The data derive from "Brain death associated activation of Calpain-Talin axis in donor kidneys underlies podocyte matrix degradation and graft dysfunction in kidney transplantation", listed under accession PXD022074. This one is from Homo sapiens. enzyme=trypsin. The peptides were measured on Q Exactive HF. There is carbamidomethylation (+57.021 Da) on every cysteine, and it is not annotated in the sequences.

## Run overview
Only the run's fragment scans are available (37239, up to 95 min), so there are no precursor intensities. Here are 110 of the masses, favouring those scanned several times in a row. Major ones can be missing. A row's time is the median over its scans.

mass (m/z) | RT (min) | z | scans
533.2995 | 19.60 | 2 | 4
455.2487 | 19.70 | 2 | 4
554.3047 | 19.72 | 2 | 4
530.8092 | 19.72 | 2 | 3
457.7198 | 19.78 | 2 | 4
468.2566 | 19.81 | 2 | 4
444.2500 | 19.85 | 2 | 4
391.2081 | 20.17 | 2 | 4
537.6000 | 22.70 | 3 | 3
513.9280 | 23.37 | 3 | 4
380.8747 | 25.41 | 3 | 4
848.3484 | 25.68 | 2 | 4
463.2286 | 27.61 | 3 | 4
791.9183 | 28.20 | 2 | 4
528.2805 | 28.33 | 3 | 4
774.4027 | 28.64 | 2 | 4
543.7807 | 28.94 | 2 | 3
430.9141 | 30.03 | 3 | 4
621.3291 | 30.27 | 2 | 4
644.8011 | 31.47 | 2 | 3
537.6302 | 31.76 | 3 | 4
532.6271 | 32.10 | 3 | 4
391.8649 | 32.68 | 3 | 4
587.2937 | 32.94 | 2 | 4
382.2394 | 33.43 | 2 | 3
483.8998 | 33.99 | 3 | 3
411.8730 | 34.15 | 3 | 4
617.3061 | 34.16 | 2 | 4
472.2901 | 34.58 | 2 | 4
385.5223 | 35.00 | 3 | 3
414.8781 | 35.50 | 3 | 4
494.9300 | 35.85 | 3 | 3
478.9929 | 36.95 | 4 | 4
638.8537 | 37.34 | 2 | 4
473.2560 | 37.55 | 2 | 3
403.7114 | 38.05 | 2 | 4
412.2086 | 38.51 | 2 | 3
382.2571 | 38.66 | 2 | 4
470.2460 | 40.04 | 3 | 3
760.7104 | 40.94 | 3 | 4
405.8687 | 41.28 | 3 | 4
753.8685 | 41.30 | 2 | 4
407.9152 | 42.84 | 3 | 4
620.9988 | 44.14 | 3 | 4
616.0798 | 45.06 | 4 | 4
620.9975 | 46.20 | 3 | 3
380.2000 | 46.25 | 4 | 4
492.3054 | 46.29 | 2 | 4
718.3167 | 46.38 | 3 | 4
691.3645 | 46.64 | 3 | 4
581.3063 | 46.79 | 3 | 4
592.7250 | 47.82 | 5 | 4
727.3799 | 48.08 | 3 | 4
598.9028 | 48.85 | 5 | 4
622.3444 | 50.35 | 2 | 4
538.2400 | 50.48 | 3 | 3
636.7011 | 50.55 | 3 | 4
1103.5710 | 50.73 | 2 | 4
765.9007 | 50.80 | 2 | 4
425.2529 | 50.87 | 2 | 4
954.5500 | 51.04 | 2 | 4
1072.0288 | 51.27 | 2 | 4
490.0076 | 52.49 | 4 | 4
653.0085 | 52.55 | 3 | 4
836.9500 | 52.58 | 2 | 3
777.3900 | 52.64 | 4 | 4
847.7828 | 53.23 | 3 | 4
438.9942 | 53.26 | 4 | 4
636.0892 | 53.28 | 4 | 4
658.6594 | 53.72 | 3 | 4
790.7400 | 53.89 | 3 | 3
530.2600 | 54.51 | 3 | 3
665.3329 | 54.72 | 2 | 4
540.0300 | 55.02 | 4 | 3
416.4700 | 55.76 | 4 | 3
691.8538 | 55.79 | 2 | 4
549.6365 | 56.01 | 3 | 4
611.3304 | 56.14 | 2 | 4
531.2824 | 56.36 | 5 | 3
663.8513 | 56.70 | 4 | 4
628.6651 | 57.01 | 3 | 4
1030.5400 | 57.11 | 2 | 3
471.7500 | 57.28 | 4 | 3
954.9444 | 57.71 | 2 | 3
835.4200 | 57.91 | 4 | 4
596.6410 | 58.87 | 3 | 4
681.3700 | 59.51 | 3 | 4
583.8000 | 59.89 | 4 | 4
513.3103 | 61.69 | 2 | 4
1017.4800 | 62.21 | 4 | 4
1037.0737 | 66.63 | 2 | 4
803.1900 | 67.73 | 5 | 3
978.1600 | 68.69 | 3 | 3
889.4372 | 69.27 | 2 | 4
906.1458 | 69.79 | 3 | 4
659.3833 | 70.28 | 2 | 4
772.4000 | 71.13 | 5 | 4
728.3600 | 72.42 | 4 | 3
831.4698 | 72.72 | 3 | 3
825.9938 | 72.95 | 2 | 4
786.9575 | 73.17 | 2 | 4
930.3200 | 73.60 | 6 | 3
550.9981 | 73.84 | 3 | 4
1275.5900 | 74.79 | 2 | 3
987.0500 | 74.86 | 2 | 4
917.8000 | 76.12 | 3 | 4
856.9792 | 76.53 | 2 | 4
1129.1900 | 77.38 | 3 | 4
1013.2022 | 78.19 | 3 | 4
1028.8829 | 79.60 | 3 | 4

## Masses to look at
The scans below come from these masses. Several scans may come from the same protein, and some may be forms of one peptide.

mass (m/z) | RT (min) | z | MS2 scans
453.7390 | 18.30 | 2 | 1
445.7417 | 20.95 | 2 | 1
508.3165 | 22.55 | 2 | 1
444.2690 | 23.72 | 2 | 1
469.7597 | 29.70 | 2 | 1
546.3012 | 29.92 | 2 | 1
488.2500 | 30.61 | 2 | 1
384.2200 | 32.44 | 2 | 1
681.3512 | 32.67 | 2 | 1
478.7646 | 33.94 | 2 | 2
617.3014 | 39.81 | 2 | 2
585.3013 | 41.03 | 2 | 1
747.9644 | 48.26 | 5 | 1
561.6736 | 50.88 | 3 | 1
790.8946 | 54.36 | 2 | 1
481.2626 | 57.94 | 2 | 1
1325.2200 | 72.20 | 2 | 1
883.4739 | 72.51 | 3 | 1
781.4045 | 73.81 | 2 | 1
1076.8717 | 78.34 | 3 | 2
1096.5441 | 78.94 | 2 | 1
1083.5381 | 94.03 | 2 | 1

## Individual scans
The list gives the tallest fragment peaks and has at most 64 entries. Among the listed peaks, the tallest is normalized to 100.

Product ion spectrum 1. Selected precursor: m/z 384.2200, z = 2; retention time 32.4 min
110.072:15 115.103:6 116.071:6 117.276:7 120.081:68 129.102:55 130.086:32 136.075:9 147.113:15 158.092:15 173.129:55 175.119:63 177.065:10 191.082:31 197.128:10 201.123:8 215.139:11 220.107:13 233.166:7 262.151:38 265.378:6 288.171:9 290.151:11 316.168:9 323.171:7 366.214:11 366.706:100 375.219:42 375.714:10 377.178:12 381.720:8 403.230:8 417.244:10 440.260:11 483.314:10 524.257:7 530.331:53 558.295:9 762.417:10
Proposed peptide: unidentified

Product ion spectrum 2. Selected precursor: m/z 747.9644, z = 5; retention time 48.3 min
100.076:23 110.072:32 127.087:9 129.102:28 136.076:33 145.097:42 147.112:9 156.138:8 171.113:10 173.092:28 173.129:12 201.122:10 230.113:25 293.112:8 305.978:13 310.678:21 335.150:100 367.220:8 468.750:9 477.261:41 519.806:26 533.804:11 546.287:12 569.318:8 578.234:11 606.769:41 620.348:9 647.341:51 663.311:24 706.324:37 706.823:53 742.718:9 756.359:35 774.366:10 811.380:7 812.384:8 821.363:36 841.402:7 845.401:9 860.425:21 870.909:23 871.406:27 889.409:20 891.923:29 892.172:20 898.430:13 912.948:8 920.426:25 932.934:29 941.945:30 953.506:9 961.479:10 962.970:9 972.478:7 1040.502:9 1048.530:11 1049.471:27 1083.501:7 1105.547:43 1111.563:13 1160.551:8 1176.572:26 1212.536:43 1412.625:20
Proposed peptide: ATTEDRNTALETLHQNSITQVSIYEVDKQDCR 99%
Annotation:
100.076 23 ?
110.072 32 H immonium
127.087 9 ?
129.102 28 ?
136.076 33 Y immonium
145.097 42 a2
147.112 9 ?
156.138 8 ?
171.113 10 ?
173.092 28 b2
173.129 12 internal SI-CO
201.122 10 internal SI
230.113 25 internal TQ
293.112 8 internal YE
305.978 13 ?
310.678 21 ?
335.150 100 y2
367.220 8 ?
468.750 9 ?
477.261 41 ?
519.806 26 ?
533.804 11 ?
546.287 12 ?
569.318 8 ?
578.234 11 y4
606.769 41 y9^2
620.348 9 ?
647.341 51 ?
663.311 24 y10^2
706.324 37 y5
706.823 53 y11^2
742.718 9 ?
756.359 35 y12^2
774.366 10 ?
811.380 7 y13-H2O^2
812.384 8 ?
821.363 36 y6
841.402 7 b15^2
845.401 9 y21^3
860.425 21 ?
870.909 23 y14^2
871.406 27 b8-H2O
889.409 20 b8
891.923 29 ?
892.172 20 ?
898.430 13 b16^2
912.948 8 ?
920.426 25 y7
932.934 29 b17-H2O^2
941.945 30 b17^2
953.506 9 ?
961.479 10 ?
962.970 9 ?
972.478 7 b26^3
1040.502 9 b19-NH3^2
1048.530 11 ?
1049.471 27 y8
1083.501 7 y18-NH3^2
1105.547 43 ?
1111.563 13 ?
1160.551 8 y19^2
1176.572 26 ?
1212.536 43 y9
1412.625 20 y11

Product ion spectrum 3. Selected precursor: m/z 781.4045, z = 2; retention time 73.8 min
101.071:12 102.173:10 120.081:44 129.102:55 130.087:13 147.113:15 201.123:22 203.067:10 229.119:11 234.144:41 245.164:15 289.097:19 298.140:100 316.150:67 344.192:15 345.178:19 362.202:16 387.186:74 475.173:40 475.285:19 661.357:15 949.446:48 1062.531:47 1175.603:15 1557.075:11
Proposed peptide: DSLALLCQWIQSK 99%
Annotation:
101.071 12 Q immonium
102.173 10 ?
120.081 44 ?
129.102 55 y1-H2O
130.087 13 y1-NH3
147.113 15 y1
201.123 22 internal SL
203.067 10 b2
229.119 11 ?
234.144 41 y2
245.164 15 ?
289.097 19 internal CQ
298.140 100 b3-H2O
316.150 67 b3
344.192 15 y3-H2O
345.178 19 y3-NH3
362.202 16 y3
387.186 74 b4
475.173 40 internal CQW
475.285 19 y4
661.357 15 y5
949.446 48 y7
1062.531 47 y8
1175.603 15 y9
1557.075 11 ?

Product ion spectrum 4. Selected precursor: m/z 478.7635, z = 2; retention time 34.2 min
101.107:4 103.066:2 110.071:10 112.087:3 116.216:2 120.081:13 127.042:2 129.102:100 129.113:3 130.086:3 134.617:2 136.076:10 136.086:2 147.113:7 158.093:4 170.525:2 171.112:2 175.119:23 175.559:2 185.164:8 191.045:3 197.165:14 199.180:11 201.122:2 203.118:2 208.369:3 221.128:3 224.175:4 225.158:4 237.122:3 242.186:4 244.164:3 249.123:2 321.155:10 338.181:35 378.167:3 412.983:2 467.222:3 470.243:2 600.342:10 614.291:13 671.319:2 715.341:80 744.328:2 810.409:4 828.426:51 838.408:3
Proposed peptide: KLTFEYR 99%
Annotation:
101.107 4 a1
103.066 2 ?
110.071 10 ?
112.087 3 R-NH3 immonium
116.216 2 ?
120.081 13 F immonium
127.042 2 ?
129.102 100 ?
129.113 3 R immonium
130.086 3 ?
134.617 2 ?
136.076 10 Y immonium
136.086 2 ?
147.113 7 ?
158.093 4 y1-NH3
170.525 2 ?
171.112 2 ?
175.119 23 y1
175.559 2 ?
185.164 8 ?
191.045 3 ?
197.165 14 ?
199.180 11 ?
201.122 2 ?
203.118 2 ?
208.369 3 ?
221.128 3 internal TF-CO
224.175 4 b2-H2O
225.158 4 b2-NH3
237.122 3 ?
242.186 4 b2
244.164 3 ?
249.123 2 internal TF
321.155 10 y2-NH3
338.181 35 y2
378.167 3 internal TFE
412.983 2 ?
467.222 3 y3
470.243 2 ?
600.342 10 ?
614.291 13 y4
671.319 2 ?
715.341 80 y5
744.328 2 ?
810.409 4 y6-H2O
828.426 51 y6
838.408 3 ?

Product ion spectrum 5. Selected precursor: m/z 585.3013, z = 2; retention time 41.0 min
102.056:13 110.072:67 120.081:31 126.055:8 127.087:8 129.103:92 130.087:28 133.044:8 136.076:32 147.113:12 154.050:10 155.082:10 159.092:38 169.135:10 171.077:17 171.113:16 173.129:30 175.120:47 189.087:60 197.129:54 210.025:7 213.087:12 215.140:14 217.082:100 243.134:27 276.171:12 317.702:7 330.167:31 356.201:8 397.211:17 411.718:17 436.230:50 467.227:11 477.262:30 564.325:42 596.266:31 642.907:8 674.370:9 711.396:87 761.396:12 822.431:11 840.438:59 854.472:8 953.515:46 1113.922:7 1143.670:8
Proposed peptide: SELEFKFNR 99%
Annotation:
102.056 13 E immonium
110.072 67 ?
120.081 31 F immonium
126.055 8 ?
127.087 8 ?
129.103 92 ?
130.087 28 ?
133.044 8 ?
136.076 32 ?
147.113 12 ?
154.050 10 ?
155.082 10 ?
159.092 38 ?
169.135 10 ?
171.077 17 ?
171.113 16 ?
173.129 30 ?
175.120 47 y1
189.087 60 a2
197.129 54 ?
210.025 7 ?
213.087 12 ?
215.140 14 internal EL-CO
217.082 100 b2
243.134 27 internal EL
276.171 12 internal FK
317.702 7 ?
330.167 31 b3
356.201 8 y5^2
397.211 17 ?
411.718 17 y6-H2O^2
436.230 50 y3
467.227 11 ?
477.262 30 y7^2
564.325 42 y4
596.266 31 ?
642.907 8 ?
674.370 9 ?
711.396 87 y5
761.396 12 ?
822.431 11 y6-H2O
840.438 59 y6
854.472 8 ?
953.515 46 y7
1113.922 7 ?
1143.670 8 ?

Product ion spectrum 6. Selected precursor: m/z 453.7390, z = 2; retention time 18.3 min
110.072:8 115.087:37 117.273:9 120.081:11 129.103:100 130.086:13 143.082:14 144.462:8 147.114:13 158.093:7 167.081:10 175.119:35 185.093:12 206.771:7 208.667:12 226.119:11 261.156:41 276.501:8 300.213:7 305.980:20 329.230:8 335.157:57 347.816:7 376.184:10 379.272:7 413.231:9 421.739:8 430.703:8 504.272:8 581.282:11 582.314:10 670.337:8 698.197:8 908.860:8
Proposed peptide: AAM[Oxidation]LKDNK 99%
Annotation:
110.072 8 ?
115.087 37 a2
117.273 9 ?
120.081 11 ?
129.103 100 y1-H2O
130.086 13 y1-NH3
143.082 14 b2
144.462 8 ?
147.114 13 y1
158.093 7 ?
167.081 10 ?
175.119 35 ?
185.093 12 ?
206.771 7 ?
208.667 12 ?
226.119 11 b3-CH4SO
261.156 41 y2
276.501 8 ?
300.213 7 ?
305.980 20 ?
329.230 8 ?
335.157 57 ?
347.816 7 ?
376.184 10 y3
379.272 7 ?
413.231 9 ?
421.739 8 p-CH4SO^2
430.703 8 ?
504.272 8 ?
581.282 11 ?
582.314 10 ?
670.337 8 ?
698.197 8 ?
908.860 8 ?

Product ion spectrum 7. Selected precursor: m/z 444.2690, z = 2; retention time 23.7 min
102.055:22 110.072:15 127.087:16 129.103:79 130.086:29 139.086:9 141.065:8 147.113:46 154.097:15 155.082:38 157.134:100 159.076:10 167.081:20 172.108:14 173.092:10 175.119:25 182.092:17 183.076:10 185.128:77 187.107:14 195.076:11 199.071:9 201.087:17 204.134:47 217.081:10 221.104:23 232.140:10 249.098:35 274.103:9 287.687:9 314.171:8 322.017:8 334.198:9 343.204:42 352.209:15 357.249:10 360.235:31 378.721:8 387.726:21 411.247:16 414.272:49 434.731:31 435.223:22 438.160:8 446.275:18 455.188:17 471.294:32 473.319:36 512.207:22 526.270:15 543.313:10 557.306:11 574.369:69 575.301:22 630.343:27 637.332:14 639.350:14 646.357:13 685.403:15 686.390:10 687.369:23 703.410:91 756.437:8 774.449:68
Proposed peptide: LAETLGRK 99%
Annotation:
102.055 22 E immonium
110.072 15 ?
127.087 16 ?
129.103 79 y1-H2O
130.086 29 y1-NH3
139.086 9 ?
141.065 8 ?
147.113 46 y1
154.097 15 ?
155.082 38 ?
157.134 100 a2
159.076 10 ?
167.081 20 ?
172.108 14 ?
173.092 10 internal AE-CO
175.119 25 ?
182.092 17 ?
183.076 10 internal AE-H2O
185.128 77 b2
187.107 14 ?
195.076 11 ?
199.071 9 ?
201.087 17 internal AE
204.134 47 ?
217.081 10 ?
221.104 23 ?
232.140 10 ?
249.098 35 ?
274.103 9 ?
287.687 9 y5^2
314.171 8 b3
322.017 8 ?
334.198 9 ?
343.204 42 ?
352.209 15 y6^2
357.249 10 ?
360.235 31 y3
378.721 8 y7-H2O^2
387.726 21 y7^2
411.247 16 ?
414.272 49 ?
434.731 31 ?
435.223 22 ?
438.160 8 ?
446.275 18 ?
455.188 17 ?
471.294 32 ?
473.319 36 y4
512.207 22 ?
526.270 15 ?
543.313 10 ?
557.306 11 ?
574.369 69 y5
575.301 22 ?
630.343 27 ?
637.332 14 ?
639.350 14 ?
646.357 13 ?
685.403 15 y6-H2O
686.390 10 y6-NH3
687.369 23 ?
703.410 91 y6
756.437 8 y7-H2O
774.449 68 y7

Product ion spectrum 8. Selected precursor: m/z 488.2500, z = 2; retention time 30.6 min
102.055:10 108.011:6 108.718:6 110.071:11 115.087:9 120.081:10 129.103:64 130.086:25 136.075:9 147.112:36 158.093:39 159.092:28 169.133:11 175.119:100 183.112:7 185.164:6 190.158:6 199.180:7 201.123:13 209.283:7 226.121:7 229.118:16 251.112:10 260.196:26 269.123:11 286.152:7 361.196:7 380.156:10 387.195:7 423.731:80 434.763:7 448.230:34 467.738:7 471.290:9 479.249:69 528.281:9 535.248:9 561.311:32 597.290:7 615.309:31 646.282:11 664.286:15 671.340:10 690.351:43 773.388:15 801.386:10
Proposed peptide: ERELSWR 90%
Annotation:
102.055 10 a1
108.011 6 ?
108.718 6 ?
110.071 11 ?
115.087 9 ?
120.081 10 ?
129.103 64 ?
130.086 25 ?
136.075 9 ?
147.112 36 ?
158.093 39 y1-NH3
159.092 28 W immonium
169.133 11 ?
175.119 100 y1
183.112 7 internal LS-H2O
185.164 6 ?
190.158 6 ?
199.180 7 ?
201.123 13 internal LS
209.283 7 ?
226.121 7 ?
229.118 16 ?
251.112 10 ?
260.196 26 ?
269.123 11 b2-NH3
286.152 7 b2
361.196 7 y2
380.156 10 ?
387.195 7 a3
423.731 80 y6^2
434.763 7 ?
448.230 34 y3
467.738 7 ?
471.290 9 ?
479.249 69 p-H2O^2
528.281 9 b4
535.248 9 ?
561.311 32 y4
597.290 7 b5-H2O
615.309 31 b5
646.282 11 ?
664.286 15 ?
671.340 10 ?
690.351 43 y5
773.388 15 a6
801.386 10 b6

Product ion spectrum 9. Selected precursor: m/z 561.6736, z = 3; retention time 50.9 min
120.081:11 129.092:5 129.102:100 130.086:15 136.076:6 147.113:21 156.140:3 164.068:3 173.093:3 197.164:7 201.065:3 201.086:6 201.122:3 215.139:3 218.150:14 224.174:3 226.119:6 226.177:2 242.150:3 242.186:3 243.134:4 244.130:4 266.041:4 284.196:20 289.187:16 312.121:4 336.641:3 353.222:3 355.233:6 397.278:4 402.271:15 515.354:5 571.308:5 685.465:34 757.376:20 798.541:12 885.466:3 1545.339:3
Proposed peptide: KLEAEADKIGLLLAAK 99%
Annotation:
120.081 11 ?
129.092 5 ?
129.102 100 y1-H2O
130.086 15 y1-NH3
136.076 6 ?
147.113 21 y1
156.140 3 ?
164.068 3 ?
173.093 3 internal EA-CO
197.164 7 ?
201.065 3 ?
201.086 6 internal EA
201.122 3 y2-NH3
215.139 3 internal LE-CO
218.150 14 y2
224.174 3 b2-H2O
226.119 6 ?
226.177 2 ?
242.150 3 ?
242.186 3 b2
243.134 4 internal LE
244.130 4 internal DK
266.041 4 ?
284.196 20 internal IGL
289.187 16 y3
312.121 4 ?
336.641 3 ?
353.222 3 b3-H2O
355.233 6 ?
397.278 4 internal IGLL
402.271 15 y4
515.354 5 y5
571.308 5 b5
685.465 34 y7
757.376 20 b7
798.541 12 y8
885.466 3 b8
1545.339 3 ?

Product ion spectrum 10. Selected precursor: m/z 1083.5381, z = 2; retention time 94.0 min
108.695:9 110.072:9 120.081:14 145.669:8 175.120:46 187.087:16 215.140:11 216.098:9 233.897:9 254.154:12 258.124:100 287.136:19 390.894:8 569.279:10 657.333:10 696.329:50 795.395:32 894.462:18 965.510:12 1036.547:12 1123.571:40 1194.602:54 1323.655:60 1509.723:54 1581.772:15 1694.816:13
Proposed peptide: AWITNAWEASAAVVFASTDR 99%
Annotation:
108.695 9 ?
110.072 9 ?
120.081 14 F immonium
145.669 8 ?
175.120 46 y1
187.087 16 ?
215.140 11 internal IT
216.098 9 internal TN
233.897 9 ?
254.154 12 ?
258.124 100 b2
287.136 19 internal TNA
390.894 8 ?
569.279 10 b5-NH3
657.333 10 b6
696.329 50 y6
795.395 32 y7
894.462 18 y8
965.510 12 y9
1036.547 12 y10
1123.571 40 y11
1194.602 54 y12
1323.655 60 y13
1509.723 54 y14
1581.772 15 ?
1694.816 13 y16

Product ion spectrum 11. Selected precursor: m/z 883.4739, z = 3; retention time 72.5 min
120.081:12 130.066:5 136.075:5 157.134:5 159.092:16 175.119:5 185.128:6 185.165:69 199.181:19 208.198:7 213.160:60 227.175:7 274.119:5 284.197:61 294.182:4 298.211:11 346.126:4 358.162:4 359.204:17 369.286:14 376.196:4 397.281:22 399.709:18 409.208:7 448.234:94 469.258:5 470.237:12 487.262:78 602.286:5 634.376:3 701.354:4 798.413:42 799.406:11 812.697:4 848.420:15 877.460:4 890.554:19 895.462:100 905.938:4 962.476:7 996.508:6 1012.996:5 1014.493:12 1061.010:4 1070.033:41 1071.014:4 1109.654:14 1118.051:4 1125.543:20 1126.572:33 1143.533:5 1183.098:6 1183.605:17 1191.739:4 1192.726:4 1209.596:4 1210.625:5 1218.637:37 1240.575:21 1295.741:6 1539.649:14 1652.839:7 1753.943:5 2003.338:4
Proposed peptide: LVALLNTLDRWIDETPPVDQPSR 99%
Annotation:
120.081 12 ?
130.066 5 ?
136.075 5 ?
157.134 5 internal AL-CO
159.092 16 W immonium
175.119 5 y1
185.128 6 internal AL
185.165 69 a2
199.181 19 internal LL-CO
208.198 7 ?
213.160 60 b2
227.175 7 internal LL
274.119 5 ?
284.197 61 b3
294.182 4 internal PPV
298.211 11 internal ALL
346.126 4 internal DET
358.162 4 internal IDE
359.204 17 y3
369.286 14 a4
376.196 4 ?
397.281 22 b4
399.709 18 y7^2
409.208 7 internal PPVD
448.234 94 y8^2
469.258 5 y4-H2O
470.237 12 y4-NH3
487.262 78 y4
602.286 5 y5
634.376 3 ?
701.354 4 y6
798.413 42 y7
799.406 11 ?
812.697 4 ?
848.420 15 y14^2
877.460 4 p-H2O^3
890.554 19 ?
895.462 100 y8
905.938 4 y15^2
962.476 7 y16^2
996.508 6 y9
1012.996 5 y17^2
1014.493 12 ?
1061.010 4 y18-H2O^2
1070.033 41 y18^2
1071.014 4 ?
1109.654 14 b10
1118.051 4 y19-NH3^2
1125.543 20 y10
1126.572 33 y19^2
1143.533 5 ?
1183.098 6 y20^2
1183.605 17 y20^2+i
1191.739 4 ?
1192.726 4 ?
1209.596 4 ?
1210.625 5 ?
1218.637 37 y21^2
1240.575 21 y11
1295.741 6 b11
1539.649 14 ?
1652.839 7 ?
1753.943 5 b15
2003.338 4 ?

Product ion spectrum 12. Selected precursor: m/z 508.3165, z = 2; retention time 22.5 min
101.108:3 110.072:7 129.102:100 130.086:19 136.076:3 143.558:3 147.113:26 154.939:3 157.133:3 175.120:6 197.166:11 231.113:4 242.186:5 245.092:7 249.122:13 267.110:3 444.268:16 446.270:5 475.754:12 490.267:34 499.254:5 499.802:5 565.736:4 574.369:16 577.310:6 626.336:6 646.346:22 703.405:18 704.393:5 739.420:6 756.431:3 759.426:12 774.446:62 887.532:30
Relative to scan 7, this peptide measures about 128.10 Da heavier. Recurring here: scan 7's y1, y5, y6 and y7.
Proposed peptide: KLAETLGRK 99%
Annotation:
101.108 3 a1
110.072 7 ?
129.102 100 y1-H2O
130.086 19 y1-NH3
136.076 3 ?
143.558 3 ?
147.113 26 y1
154.939 3 ?
157.133 3 ?
175.120 6 ?
197.166 11 ?
231.113 4 ?
242.186 5 b2
245.092 7 ?
249.122 13 ?
267.110 3 ?
444.268 16 y8^2
446.270 5 ?
475.754 12 ?
490.267 34 ?
499.254 5 ?
499.802 5 p-NH3^2
565.736 4 ?
574.369 16 y5
577.310 6 ?
626.336 6 ?
646.346 22 ?
703.405 18 y6
704.393 5 ?
739.420 6 ?
756.431 3 y7-H2O
759.426 12 ?
774.446 62 y7
887.532 30 y8

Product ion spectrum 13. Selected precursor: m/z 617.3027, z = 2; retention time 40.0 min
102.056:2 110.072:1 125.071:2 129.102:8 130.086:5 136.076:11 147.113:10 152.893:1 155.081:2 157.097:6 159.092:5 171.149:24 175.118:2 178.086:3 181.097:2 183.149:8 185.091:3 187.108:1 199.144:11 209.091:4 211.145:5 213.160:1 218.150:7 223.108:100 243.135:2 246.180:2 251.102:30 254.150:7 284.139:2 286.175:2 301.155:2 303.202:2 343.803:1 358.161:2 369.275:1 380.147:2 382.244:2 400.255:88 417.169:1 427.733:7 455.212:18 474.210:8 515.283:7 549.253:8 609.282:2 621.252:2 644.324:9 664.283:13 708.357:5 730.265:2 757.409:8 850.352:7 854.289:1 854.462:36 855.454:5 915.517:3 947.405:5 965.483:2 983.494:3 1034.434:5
Proposed peptide: SYEPLEDPGVK 99%
Annotation:
102.056 2 E immonium
110.072 1 ?
125.071 2 ?
129.102 8 y1-H2O
130.086 5 y1-NH3
136.076 11 Y immonium
147.113 10 y1
152.893 1 ?
155.081 2 internal PG
157.097 6 internal GV
159.092 5 ?
171.149 24 ?
175.118 2 ?
178.086 3 ?
181.097 2 ?
183.149 8 internal PL-CO
185.091 3 ?
187.108 1 ?
199.144 11 ?
209.091 4 ?
211.145 5 internal PL
213.160 1 ?
218.150 7 ?
223.108 100 a2
243.135 2 internal LE
246.180 2 y2
251.102 30 b2
254.150 7 internal PGV
284.139 2 ?
286.175 2 y3-NH3
301.155 2 ?
303.202 2 y3
343.803 1 ?
358.161 2 internal LED
369.275 1 ?
380.147 2 b3
382.244 2 y4-H2O
400.255 88 y4
417.169 1 ?
427.733 7 y8^2
455.212 18 internal PLED
474.210 8 ?
515.283 7 y5
549.253 8 ?
609.282 2 ?
621.252 2 ?
644.324 9 y6
664.283 13 ?
708.357 5 ?
730.265 2 ?
757.409 8 y7
850.352 7 ?
854.289 1 ?
854.462 36 y8
855.454 5 ?
915.517 3 ?
947.405 5 ?
965.483 2 ?
983.494 3 y9
1034.434 5 ?

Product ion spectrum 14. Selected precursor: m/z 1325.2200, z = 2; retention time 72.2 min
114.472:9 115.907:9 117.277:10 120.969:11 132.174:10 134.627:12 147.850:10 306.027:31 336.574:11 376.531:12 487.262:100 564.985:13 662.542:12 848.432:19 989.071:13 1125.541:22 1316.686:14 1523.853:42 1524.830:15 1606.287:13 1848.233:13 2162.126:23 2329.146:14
Proposed peptide: LVALLNTLDRWIDETPPVDQPSR via the M+1 peak 60%
Annotation:
114.472 9 ?
115.907 9 ?
117.277 10 ?
120.969 11 ?
132.174 10 ?
134.627 12 ?
147.850 10 ?
306.027 31 ?
336.574 11 ?
376.531 12 ?
487.262 100 y4
564.985 13 ?
662.542 12 ?
848.432 19 y14^2
989.071 13 ?
1125.541 22 y10
1316.686 14 ?
1523.853 42 b13
1524.830 15 ?
1606.287 13 ?
1848.233 13 ?
2162.126 23 b19
2329.146 14 ?

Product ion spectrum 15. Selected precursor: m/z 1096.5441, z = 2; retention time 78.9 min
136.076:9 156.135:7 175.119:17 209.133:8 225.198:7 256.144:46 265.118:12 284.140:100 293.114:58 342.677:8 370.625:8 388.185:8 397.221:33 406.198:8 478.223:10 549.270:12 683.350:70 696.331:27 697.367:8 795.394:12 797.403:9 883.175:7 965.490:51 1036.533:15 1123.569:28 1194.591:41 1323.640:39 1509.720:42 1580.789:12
Compared with scan 10, this peptide measures about 26.01 Da heavier. Shared peaks include scan 10's y6, y7, y9, y10, y11, y12, y13 and y14. Shifted by that mass: scan 10's b2 to 284.14, b6 to 683.35.
Proposed peptide: [Delta:H(2)C(2)]-AWITNAWEASAAVVFASTDR 85%
Annotation:
136.076 9 ?
156.135 7 ?
175.119 17 y1
209.133 8 ?
225.198 7 ?
256.144 46 a2
265.118 12 ?
284.140 100 b2
293.114 58 ?
342.677 8 ?
370.625 8 ?
388.185 8 ?
397.221 33 b3
406.198 8 ?
478.223 10 y4
549.270 12 y5
683.350 70 b6
696.331 27 y6
697.367 8 ?
795.394 12 y7
797.403 9 ?
883.175 7 ?
965.490 51 y9
1036.533 15 y10
1123.569 28 y11
1194.591 41 y12
1323.640 39 y13
1509.720 42 y14
1580.789 12 y15

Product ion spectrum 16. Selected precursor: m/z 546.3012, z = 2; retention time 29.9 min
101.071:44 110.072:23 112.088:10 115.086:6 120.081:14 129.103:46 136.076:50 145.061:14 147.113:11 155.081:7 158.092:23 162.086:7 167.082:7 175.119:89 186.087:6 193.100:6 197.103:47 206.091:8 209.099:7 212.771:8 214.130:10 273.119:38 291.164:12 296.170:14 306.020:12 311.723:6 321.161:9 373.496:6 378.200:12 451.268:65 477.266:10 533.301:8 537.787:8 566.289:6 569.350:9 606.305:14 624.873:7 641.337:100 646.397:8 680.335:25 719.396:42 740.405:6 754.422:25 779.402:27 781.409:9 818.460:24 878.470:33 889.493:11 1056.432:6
Proposed peptide: GRVVNDLYR 99%
Annotation:
101.071 44 ?
110.072 23 ?
112.088 10 R-NH3 immonium
115.086 6 ?
120.081 14 ?
129.103 46 ?
136.076 50 Y immonium
145.061 14 ?
147.113 11 ?
155.081 7 ?
158.092 23 y1-NH3
162.086 7 ?
167.082 7 ?
175.119 89 y1
186.087 6 ?
193.100 6 ?
197.103 47 b2-NH3
206.091 8 ?
209.099 7 ?
212.771 8 ?
214.130 10 b2
273.119 38 ?
291.164 12 ?
296.170 14 b3-NH3
306.020 12 ?
311.723 6 ?
321.161 9 y2-NH3
373.496 6 ?
378.200 12 ?
451.268 65 y3
477.266 10 ?
533.301 8 ?
537.787 8 p-NH3^2
566.289 6 y4
569.350 9 ?
606.305 14 ?
624.873 7 ?
641.337 100 b6
646.397 8 ?
680.335 25 y5
719.396 42 ?
740.405 6 ?
754.422 25 b7
779.402 27 y6
781.409 9 ?
818.460 24 ?
878.470 33 y7
889.493 11 ?
1056.432 6 ?

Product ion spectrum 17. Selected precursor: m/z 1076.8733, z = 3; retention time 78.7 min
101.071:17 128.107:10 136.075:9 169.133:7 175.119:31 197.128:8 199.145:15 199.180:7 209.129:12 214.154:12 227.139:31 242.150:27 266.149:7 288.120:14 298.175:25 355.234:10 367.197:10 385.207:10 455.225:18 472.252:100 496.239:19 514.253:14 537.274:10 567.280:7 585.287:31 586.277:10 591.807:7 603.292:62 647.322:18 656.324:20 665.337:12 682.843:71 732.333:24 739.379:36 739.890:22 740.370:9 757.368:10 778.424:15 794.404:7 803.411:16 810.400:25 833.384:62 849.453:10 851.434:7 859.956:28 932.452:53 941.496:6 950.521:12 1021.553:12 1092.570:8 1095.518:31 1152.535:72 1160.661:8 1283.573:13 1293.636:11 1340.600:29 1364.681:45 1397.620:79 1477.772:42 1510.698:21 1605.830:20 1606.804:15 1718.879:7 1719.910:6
Proposed peptide: [Acetyl]-LAASEAATAISHQAIQILGGMGYVTEMPAER 70%
Annotation:
101.071 17 Q immonium
128.107 10 a1
136.075 9 Y immonium
169.133 7 ?
175.119 31 y1
197.128 8 ?
199.145 15 a2
199.180 7 ?
209.129 12 b2-H2O
214.154 12 internal IQ-CO
227.139 31 b2
242.150 27 internal IQ
266.149 7 ?
288.120 14 internal ASE
298.175 25 b3
355.234 10 internal IQI
367.197 10 b4-H2O
385.207 10 b4
455.225 18 y4-NH3
472.252 100 y4
496.239 19 b5-H2O
514.253 14 b5
537.274 10 ?
567.280 7 b6-H2O
585.287 31 b6
586.277 10 ?
591.807 7 ?
603.292 62 y5
647.322 18 b13^2
656.324 20 b7
665.337 12 ?
682.843 71 b14^2
732.333 24 y6
739.379 36 b15^2
739.890 22 ?
740.370 9 ?
757.368 10 b8
778.424 15 ?
794.404 7 b16-H2O^2
803.411 16 b16^2
810.400 25 b9-H2O
833.384 62 y7
849.453 10 ?
851.434 7 b17-NH3^2
859.956 28 b17^2
932.452 53 y8
941.496 6 b10
950.521 12 ?
1021.553 12 ?
1092.570 8 ?
1095.518 31 y9
1152.535 72 y10
1160.661 8 ?
1283.573 13 y11
1293.636 11 b13
1340.600 29 y12
1364.681 45 b14
1397.620 79 y13
1477.772 42 b15
1510.698 21 y14
1605.830 20 b16
1606.804 15 ?
1718.879 7 ?
1719.910 6 ?

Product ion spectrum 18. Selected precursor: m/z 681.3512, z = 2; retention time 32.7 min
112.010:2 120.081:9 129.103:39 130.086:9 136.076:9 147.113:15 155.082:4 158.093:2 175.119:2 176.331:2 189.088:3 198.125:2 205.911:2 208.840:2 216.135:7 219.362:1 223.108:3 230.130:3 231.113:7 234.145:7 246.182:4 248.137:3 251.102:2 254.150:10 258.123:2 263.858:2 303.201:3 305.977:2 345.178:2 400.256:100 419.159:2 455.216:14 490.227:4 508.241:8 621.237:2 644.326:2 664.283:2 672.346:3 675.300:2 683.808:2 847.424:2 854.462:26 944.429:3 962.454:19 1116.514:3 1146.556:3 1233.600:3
Compared with scan 13, this peptide measures about 128.10 Da heavier. Recurring here: that scan's y1, y2, y3, y4, y6 and y8. Shifted by that mass: scan 13's b3 to 508.24 (b4 here).
Proposed peptide: KSYEPLEDPGVK 99%
Annotation:
112.010 2 ?
120.081 9 ?
129.103 39 y1-H2O
130.086 9 y1-NH3
136.076 9 Y immonium
147.113 15 y1
155.082 4 internal PG
158.093 2 ?
175.119 2 ?
176.331 2 ?
189.088 3 ?
198.125 2 b2-H2O
205.911 2 ?
208.840 2 ?
216.135 7 b2
219.362 1 ?
223.108 3 internal SY-CO
230.130 3 ?
231.113 7 ?
234.145 7 ?
246.182 4 y2
248.137 3 ?
251.102 2 internal SY
254.150 10 internal PGV
258.123 2 ?
263.858 2 ?
303.201 3 y3
305.977 2 ?
345.178 2 ?
400.256 100 y4
419.159 2 ?
455.216 14 internal PLED
490.227 4 b4-H2O
508.241 8 b4
621.237 2 ?
644.326 2 y6
664.283 2 ?
672.346 3 p-H2O^2
675.300 2 ?
683.808 2 ?
847.424 2 b7
854.462 26 y8
944.429 3 b8-H2O
962.454 19 b8
1116.514 3 b10
1146.556 3 y10
1233.600 3 y11

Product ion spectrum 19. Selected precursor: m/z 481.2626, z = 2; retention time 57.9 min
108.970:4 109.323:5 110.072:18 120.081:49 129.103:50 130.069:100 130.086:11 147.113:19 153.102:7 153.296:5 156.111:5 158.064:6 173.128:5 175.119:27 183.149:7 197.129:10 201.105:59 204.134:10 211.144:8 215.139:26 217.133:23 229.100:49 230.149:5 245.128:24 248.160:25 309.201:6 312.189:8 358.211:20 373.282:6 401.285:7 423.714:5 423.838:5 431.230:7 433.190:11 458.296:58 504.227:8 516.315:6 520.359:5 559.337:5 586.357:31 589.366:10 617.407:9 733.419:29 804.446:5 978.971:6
Proposed peptide: [Delta:H(2)C(2)]-MAFGAPLTK 90%
Annotation:
108.970 4 ?
109.323 5 ?
110.072 18 ?
120.081 49 F immonium
129.103 50 y1-H2O
130.069 100 a1
130.086 11 y1-NH3
147.113 19 y1
153.102 7 ?
153.296 5 ?
156.111 5 ?
158.064 6 b1
173.128 5 ?
175.119 27 ?
183.149 7 internal PL-CO
197.129 10 internal LT-H2O
201.105 59 a2
204.134 10 ?
211.144 8 internal PL
215.139 26 internal LT
217.133 23 ?
229.100 49 b2
230.149 5 y2-H2O
245.128 24 ?
248.160 25 y2
309.201 6 ?
312.189 8 internal PLT
358.211 20 y7-H2O^2
373.282 6 ?
401.285 7 ?
423.714 5 ?
423.838 5 ?
431.230 7 ?
433.190 11 b4
458.296 58 y4
504.227 8 b5
516.315 6 ?
520.359 5 ?
559.337 5 ?
586.357 31 y6
589.366 10 ?
617.407 9 ?
733.419 29 y7
804.446 5 ?
978.971 6 ?

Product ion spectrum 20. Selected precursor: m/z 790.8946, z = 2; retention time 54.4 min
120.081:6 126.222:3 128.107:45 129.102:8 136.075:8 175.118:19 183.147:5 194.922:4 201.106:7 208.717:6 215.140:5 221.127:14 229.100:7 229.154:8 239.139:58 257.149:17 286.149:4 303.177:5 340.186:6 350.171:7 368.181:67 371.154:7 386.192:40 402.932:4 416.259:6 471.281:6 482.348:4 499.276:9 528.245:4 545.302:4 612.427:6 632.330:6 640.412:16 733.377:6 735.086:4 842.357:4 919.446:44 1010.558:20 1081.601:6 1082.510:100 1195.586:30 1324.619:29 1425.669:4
Proposed peptide: [Acetyl]-ITEIYEGTSEIQR 85%
Annotation:
120.081 6 ?
126.222 3 ?
128.107 45 a1
129.102 8 ?
136.075 8 Y immonium
175.118 19 y1
183.147 5 ?
194.922 4 ?
201.106 7 ?
208.717 6 ?
215.140 5 ?
221.127 14 ?
229.100 7 ?
229.154 8 a2
239.139 58 b2-H2O
257.149 17 b2
286.149 4 y2-NH3
303.177 5 y2
340.186 6 ?
350.171 7 ?
368.181 67 b3-H2O
371.154 7 ?
386.192 40 b3
402.932 4 ?
416.259 6 y3
471.281 6 a4
482.348 4 ?
499.276 9 b4
528.245 4 ?
545.302 4 y4
612.427 6 ?
632.330 6 y5
640.412 16 ?
733.377 6 y6
735.086 4 ?
842.357 4 ?
919.446 44 y8
1010.558 20 ?
1081.601 6 ?
1082.510 100 y9
1195.586 30 y10
1324.619 29 y11
1425.669 4 y12

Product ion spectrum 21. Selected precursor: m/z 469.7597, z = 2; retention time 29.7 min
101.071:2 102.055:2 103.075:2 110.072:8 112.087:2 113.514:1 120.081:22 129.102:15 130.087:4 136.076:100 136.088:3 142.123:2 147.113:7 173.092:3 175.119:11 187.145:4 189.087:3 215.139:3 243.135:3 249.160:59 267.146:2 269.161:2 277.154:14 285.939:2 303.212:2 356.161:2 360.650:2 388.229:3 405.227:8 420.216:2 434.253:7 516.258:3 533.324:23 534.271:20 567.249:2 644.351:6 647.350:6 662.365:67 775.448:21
Proposed peptide: YLEVMRK 99%
Annotation:
101.071 2 ?
102.055 2 E immonium
103.075 2 ?
110.072 8 ?
112.087 2 R-NH3 immonium
113.514 1 ?
120.081 22 ?
129.102 15 y1-H2O
130.087 4 y1-NH3
136.076 100 Y immonium
136.088 3 ?
142.123 2 ?
147.113 7 y1
173.092 3 ?
175.119 11 ?
187.145 4 ?
189.087 3 ?
215.139 3 internal LE-CO
243.135 3 internal LE
249.160 59 a2
267.146 2 ?
269.161 2 ?
277.154 14 b2
285.939 2 ?
303.212 2 y2
356.161 2 ?
360.650 2 ?
388.229 3 y6^2
405.227 8 ?
420.216 2 ?
434.253 7 y3
516.258 3 internal EVMR
533.324 23 y4
534.271 20 ?
567.249 2 ?
644.351 6 y5-H2O
647.350 6 ?
662.365 67 y5
775.448 21 y6

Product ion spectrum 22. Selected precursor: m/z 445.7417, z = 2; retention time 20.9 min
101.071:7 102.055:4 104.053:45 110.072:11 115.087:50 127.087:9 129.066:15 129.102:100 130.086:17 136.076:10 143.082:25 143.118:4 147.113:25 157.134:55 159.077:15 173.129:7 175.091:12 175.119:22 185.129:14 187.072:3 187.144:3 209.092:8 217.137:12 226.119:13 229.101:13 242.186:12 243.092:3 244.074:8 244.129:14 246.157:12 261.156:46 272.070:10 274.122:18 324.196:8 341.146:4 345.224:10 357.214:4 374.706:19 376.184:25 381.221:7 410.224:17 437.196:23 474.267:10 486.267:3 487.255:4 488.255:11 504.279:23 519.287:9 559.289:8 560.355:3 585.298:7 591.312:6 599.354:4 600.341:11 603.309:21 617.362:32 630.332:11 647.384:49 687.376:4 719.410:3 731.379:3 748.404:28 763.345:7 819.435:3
Against scan 6, this peptide measures about 15.99 Da lighter. The peaks in common include that scan's b2, y1, y2 and y3.
Proposed peptide: AAMLKDNK 99%
Annotation:
101.071 7 ?
102.055 4 ?
104.053 45 M immonium
110.072 11 ?
115.087 50 a2
127.087 9 ?
129.066 15 ?
129.102 100 y1-H2O
130.086 17 y1-NH3
136.076 10 ?
143.082 25 b2
143.118 4 ?
147.113 25 y1
157.134 55 ?
159.077 15 ?
173.129 7 ?
175.091 12 ?
175.119 22 ?
185.129 14 ?
187.072 3 ?
187.144 3 ?
209.092 8 ?
217.137 12 ?
226.119 13 ?
229.101 13 ?
242.186 12 internal LK
243.092 3 ?
244.074 8 ?
244.129 14 y2-NH3
246.157 12 ?
261.156 46 y2
272.070 10 ?
274.122 18 b3
324.196 8 ?
341.146 4 ?
345.224 10 ?
357.214 4 internal LKD
374.706 19 y6^2
376.184 25 y3
381.221 7 ?
410.224 17 y7^2
437.196 23 ?
474.267 10 ?
486.267 3 y4-H2O
487.255 4 y4-NH3
488.255 11 internal MLKD
504.279 23 y4
519.287 9 ?
559.289 8 ?
560.355 3 ?
585.298 7 ?
591.312 6 ?
599.354 4 y5-H2O
600.341 11 y5-NH3
603.309 21 ?
617.362 32 y5
630.332 11 b6
647.384 49 ?
687.376 4 ?
719.410 3 ?
731.379 3 y6-NH3
748.404 28 y6
763.345 7 ?
819.435 3 y7

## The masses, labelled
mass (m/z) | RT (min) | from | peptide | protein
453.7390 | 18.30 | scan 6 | AAM[Oxidation]LKDNK | ACADS
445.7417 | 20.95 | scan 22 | AAMLKDNK | ACADS
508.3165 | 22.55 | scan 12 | KLAETLGRK | LIMS1
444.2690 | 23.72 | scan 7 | LAETLGRK | LIMS1
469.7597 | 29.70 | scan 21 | YLEVMRK | PTPA
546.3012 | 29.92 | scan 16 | GRVVNDLYR | LRATD2
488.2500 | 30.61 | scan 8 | ERELSWR | LRATD2
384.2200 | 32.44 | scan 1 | unknown | -
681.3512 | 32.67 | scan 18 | KSYEPLEDPGVK | TALDO1
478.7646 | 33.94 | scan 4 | KLTFEYR | PTPA
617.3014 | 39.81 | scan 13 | SYEPLEDPGVK | TALDO1
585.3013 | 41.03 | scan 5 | SELEFKFNR | NANS
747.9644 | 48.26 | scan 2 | ATTEDRNTALETLHQNSITQVSIYEVDKQDCR | ARPC1A
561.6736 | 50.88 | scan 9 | KLEAEADKIGLLLAAK | OMA1
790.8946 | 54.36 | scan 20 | [Acetyl]-ITEIYEGTSEIQR | ACADS
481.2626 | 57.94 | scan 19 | [Delta:H(2)C(2)]-MAFGAPLTK | ACADS
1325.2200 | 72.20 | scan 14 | LVALLNTLDRWIDETPPVDQPSR via the M+1 peak (uncertain) | PTPA, if the peptide is right
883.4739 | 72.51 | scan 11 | LVALLNTLDRWIDETPPVDQPSR | PTPA
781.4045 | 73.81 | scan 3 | DSLALLCQWIQSK | OMA1
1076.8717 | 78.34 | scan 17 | [Acetyl]-LAASEAATAISHQAIQILGGMGYVTEMPAER (uncertain) | ACADS, if the peptide is right
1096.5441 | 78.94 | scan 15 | [Delta:H(2)C(2)]-AWITNAWEASAAVVFASTDR | ACADS
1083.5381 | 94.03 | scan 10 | AWITNAWEASAAVVFASTDR | ACADS

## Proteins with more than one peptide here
- Scans 3 and 9: 2 peptides of Metalloendopeptidase OMA1, mitochondrial (OMA1, Q96E52). These scans cover residues 365-377 and 390-405 of its 524 residues.
- Scans 4, 11 and 21: 3 peptides of Serine/threonine-protein phosphatase 2A activator (PTPA, Q15257). These scans cover residues 63-69, 112-134 and 223-229 of its 358 residues. Scan 14 may belong here too.
- Scans 6, 10, 15, 19, 20 and 22: 4 peptides of Short-chain specific acyl-CoA dehydrogenase, mitochondrial (ACADS, P16219). These scans cover residues 184-203, 298-306, 331-338 and 387-399 of its 412 residues. Scan 17 may belong here too.
- Scans 7 and 12: 2 peptides of LIM and senescent cell antigen-like-containing domain protein 1 (LIMS1, P48059). These scans cover residues 317-325 of its 325 residues.
- Scans 8 and 16: 2 peptides of Protein LRATD2 (LRATD2, Q96KN1). These scans cover residues 164-172 and 193-199 of its 310 residues.
- Scans 13 and 18: 2 peptides of Transaldolase (TALDO1, P37837). These scans cover residues 204-215 of its 337 residues.